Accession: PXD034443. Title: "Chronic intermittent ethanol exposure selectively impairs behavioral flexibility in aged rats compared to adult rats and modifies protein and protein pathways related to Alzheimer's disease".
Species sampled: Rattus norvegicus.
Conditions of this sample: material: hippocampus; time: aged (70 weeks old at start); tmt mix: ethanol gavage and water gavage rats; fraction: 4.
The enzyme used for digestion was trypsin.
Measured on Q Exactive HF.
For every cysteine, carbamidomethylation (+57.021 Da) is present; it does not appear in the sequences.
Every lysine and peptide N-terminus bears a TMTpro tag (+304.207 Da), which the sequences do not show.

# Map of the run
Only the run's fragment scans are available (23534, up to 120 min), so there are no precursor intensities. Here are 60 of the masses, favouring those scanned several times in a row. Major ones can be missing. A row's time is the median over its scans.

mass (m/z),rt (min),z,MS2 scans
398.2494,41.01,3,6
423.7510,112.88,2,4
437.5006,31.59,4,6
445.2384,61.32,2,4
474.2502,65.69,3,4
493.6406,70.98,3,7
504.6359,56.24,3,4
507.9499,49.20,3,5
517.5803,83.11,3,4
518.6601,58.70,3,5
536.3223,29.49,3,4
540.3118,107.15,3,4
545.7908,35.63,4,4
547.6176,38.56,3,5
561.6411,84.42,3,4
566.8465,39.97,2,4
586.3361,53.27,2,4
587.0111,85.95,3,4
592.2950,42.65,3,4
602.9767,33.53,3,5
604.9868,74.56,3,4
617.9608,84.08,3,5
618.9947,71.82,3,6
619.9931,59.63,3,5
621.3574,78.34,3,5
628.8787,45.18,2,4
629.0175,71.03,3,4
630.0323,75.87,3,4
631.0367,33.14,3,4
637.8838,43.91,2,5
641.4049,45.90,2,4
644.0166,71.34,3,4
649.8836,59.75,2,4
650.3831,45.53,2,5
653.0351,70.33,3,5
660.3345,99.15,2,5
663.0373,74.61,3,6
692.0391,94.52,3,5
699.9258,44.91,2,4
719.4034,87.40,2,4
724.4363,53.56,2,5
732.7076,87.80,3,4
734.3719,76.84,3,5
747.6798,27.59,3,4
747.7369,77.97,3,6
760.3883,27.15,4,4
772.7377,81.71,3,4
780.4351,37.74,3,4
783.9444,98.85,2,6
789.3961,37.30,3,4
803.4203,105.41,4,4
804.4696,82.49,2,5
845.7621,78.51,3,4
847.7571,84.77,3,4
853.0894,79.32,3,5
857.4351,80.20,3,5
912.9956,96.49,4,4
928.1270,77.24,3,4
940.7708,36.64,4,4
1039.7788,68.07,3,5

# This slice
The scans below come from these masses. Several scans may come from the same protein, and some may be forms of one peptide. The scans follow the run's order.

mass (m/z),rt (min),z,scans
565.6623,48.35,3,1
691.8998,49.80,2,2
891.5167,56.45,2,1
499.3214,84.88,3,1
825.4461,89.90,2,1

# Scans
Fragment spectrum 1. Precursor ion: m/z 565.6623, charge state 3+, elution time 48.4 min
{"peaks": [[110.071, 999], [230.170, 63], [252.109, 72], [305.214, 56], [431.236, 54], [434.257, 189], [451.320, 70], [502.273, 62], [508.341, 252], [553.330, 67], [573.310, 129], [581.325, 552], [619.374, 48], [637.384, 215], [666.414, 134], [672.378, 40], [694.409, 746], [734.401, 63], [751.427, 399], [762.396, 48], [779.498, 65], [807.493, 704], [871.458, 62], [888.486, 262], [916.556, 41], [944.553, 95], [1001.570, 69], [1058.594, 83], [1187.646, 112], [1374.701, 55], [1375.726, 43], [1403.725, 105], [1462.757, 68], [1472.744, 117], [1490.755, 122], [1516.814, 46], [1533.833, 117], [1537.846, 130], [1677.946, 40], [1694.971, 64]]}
Possible identities: {"EFILHNEGK": "very strong"}
Source protein: Formin-like 2 (Fmnl2, A0ABK0L3S1)
Annotated peaks: 451.32 = y1; 508.34 = y2; 637.38 = y3; 751.43 = y4; 888.49 = y5; 1001.57 = y6; 434.26 = b1; 581.33 = b2; 694.41 = b3; 807.49 = b4; 944.55 = b5; 1058.59 = b6; 1187.65 = b7; 619.37 = y3-H2O; 734.40 = y4-NH3; 871.46 = y5-NH3; 553.33 = a2; 666.41 = a3; 779.50 = a4; 916.56 = a5; 1694.97 = p; 252.11 = internal HN; 110.07 = imm. H; 305.21 = intact tag

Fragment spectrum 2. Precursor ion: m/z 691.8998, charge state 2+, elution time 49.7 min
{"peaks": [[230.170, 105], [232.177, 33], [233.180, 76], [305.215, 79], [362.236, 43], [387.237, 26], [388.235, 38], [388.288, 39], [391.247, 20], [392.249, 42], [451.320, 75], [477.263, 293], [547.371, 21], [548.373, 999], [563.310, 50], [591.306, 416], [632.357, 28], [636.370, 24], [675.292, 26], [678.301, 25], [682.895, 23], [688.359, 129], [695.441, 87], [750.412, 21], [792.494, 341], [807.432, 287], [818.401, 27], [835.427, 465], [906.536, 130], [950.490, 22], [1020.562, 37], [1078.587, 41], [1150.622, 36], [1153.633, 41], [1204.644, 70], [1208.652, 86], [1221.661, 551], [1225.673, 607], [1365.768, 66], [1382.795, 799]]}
Possible identities: {"GDNPFPK": "very strong"}
Source protein: Aldo-keto reductase family 1 member A1 (Akr1a1, P51635)
Annotated peaks: 451.32 = y1; 548.37 = y2; 695.44 = y3; 792.49 = y4; 906.54 = y5; 362.24 = b1; 477.26 = b2; 591.31 = b3; 688.36 = b4; 835.43 = b5; 388.24 = y4-NH3²⁺; 818.40 = b5-NH3; 563.31 = a3; 807.43 = a5; 682.90 = p-H2O²⁺; 1382.80 = p; 305.22 = intact tag

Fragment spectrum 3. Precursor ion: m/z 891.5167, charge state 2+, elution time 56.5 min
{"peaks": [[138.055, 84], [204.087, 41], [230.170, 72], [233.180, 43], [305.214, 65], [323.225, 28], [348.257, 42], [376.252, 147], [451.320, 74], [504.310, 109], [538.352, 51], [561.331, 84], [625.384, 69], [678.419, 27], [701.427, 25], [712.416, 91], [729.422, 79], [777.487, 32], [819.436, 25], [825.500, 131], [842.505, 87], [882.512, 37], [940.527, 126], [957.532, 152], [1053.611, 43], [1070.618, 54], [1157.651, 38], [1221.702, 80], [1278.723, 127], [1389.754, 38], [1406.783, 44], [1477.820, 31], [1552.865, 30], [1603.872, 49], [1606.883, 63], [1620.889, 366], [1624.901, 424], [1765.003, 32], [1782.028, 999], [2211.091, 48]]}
Possible identities: {"AQGPAIDLSSSK": "very strong"}
Source protein: Formin-like 2 (Fmnl2, A0ABK0L3S1)
Annotated peaks: 451.32 = y1; 538.35 = y2; 625.38 = y3; 712.42 = y4; 825.50 = y5; 940.53 = y6; 1053.61 = y7; 1221.70 = y9; 1278.72 = y10; 1406.78 = y11; 376.25 = b1; 504.31 = b2; 561.33 = b3; 729.42 = b5; 842.51 = b6; 957.53 = b7; 1070.62 = b8; 1157.65 = b9; 1389.75 = y11-NH3; 348.26 = a1; 701.43 = a5; 882.51 = p-H2O²⁺; 1782.03 = p; 305.21 = intact tag

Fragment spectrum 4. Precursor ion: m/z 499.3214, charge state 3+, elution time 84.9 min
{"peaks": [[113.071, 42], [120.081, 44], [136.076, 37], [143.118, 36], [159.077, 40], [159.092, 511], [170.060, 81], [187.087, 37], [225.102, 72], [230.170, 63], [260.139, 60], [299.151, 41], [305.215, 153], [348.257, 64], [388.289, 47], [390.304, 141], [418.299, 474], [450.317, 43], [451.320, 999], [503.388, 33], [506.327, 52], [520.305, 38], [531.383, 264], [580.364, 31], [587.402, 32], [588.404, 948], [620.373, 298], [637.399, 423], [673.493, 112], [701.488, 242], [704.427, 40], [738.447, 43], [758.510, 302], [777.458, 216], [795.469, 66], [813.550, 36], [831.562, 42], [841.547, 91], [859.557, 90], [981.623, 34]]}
Possible identities: {"LIGLGTWK": "very strong"}
Source protein: Aldo-keto reductase family 1 member A1 (Akr1a1, P51635)
Annotated peaks: 451.32 = y1; 637.40 = y2; 738.45 = y3; 795.47 = y4; 418.30 = b1; 531.38 = b2; 588.40 = b3; 701.49 = b4; 758.51 = b5; 859.56 = b6; 620.37 = y2-NH3; 777.46 = y4-H2O; 841.55 = b6-H2O; 390.30 = a1; 503.39 = a2; 673.49 = a4; 831.56 = a6; 159.08 = internal GT; 159.09 = imm. W; 305.22 = intact tag

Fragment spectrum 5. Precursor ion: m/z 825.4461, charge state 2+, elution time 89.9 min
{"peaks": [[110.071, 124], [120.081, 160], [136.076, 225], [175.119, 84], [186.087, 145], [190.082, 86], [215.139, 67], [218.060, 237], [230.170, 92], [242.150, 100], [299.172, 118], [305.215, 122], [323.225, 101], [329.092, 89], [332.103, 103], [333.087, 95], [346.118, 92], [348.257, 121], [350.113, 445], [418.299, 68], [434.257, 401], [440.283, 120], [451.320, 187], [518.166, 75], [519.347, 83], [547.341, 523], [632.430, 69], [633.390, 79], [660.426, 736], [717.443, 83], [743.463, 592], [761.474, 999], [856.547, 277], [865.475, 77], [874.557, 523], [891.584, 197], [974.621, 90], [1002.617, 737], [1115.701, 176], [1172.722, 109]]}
Possible identities: {"EIITLQLGQCGN": "very strong"}
Source protein: Tubulin gamma-1 chain (Tubg1, P83888)
Annotated peaks: 190.08 = y2; 350.11 = y3; 434.26 = b1; 547.34 = b2; 660.43 = b3; 761.47 = b4; 874.56 = b5; 1002.62 = b6; 1115.70 = b7; 1172.72 = b8; 332.10 = y3-H2O; 333.09 = y3-NH3; 518.17 = y5-NH3; 743.46 = b4-H2O; 856.55 = b5-H2O; 519.35 = a2; 632.43 = a3; 974.62 = a6; 186.09 = internal GQ; 215.14 = internal IT; 218.06 = internal CG; 242.15 = internal LQ; 299.17 = internal QLG; 346.12 = internal GQC; 305.22 = intact tag

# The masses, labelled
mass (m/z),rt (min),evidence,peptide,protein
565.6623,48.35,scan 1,EFILHNEGK,Fmnl2
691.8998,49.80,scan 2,GDNPFPK,Akr1a1
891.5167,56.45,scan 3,AQGPAIDLSSSK,Fmnl2
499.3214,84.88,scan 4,LIGLGTWK,Akr1a1
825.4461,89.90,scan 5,EIITLQLGQCGN,Tubg1

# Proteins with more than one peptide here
- Scans 1 and 3: 2 peptides of Formin-like 2 (Fmnl2, A0ABK0L3S1). These scans cover residues 668-679 and 927-935 of its 1085 residues.
- Scans 2 and 4: 2 peptides of Aldo-keto reductase family 1 member A1 (Akr1a1, P51635). These scans cover residues 16-23 and 121-127 of its 325 residues.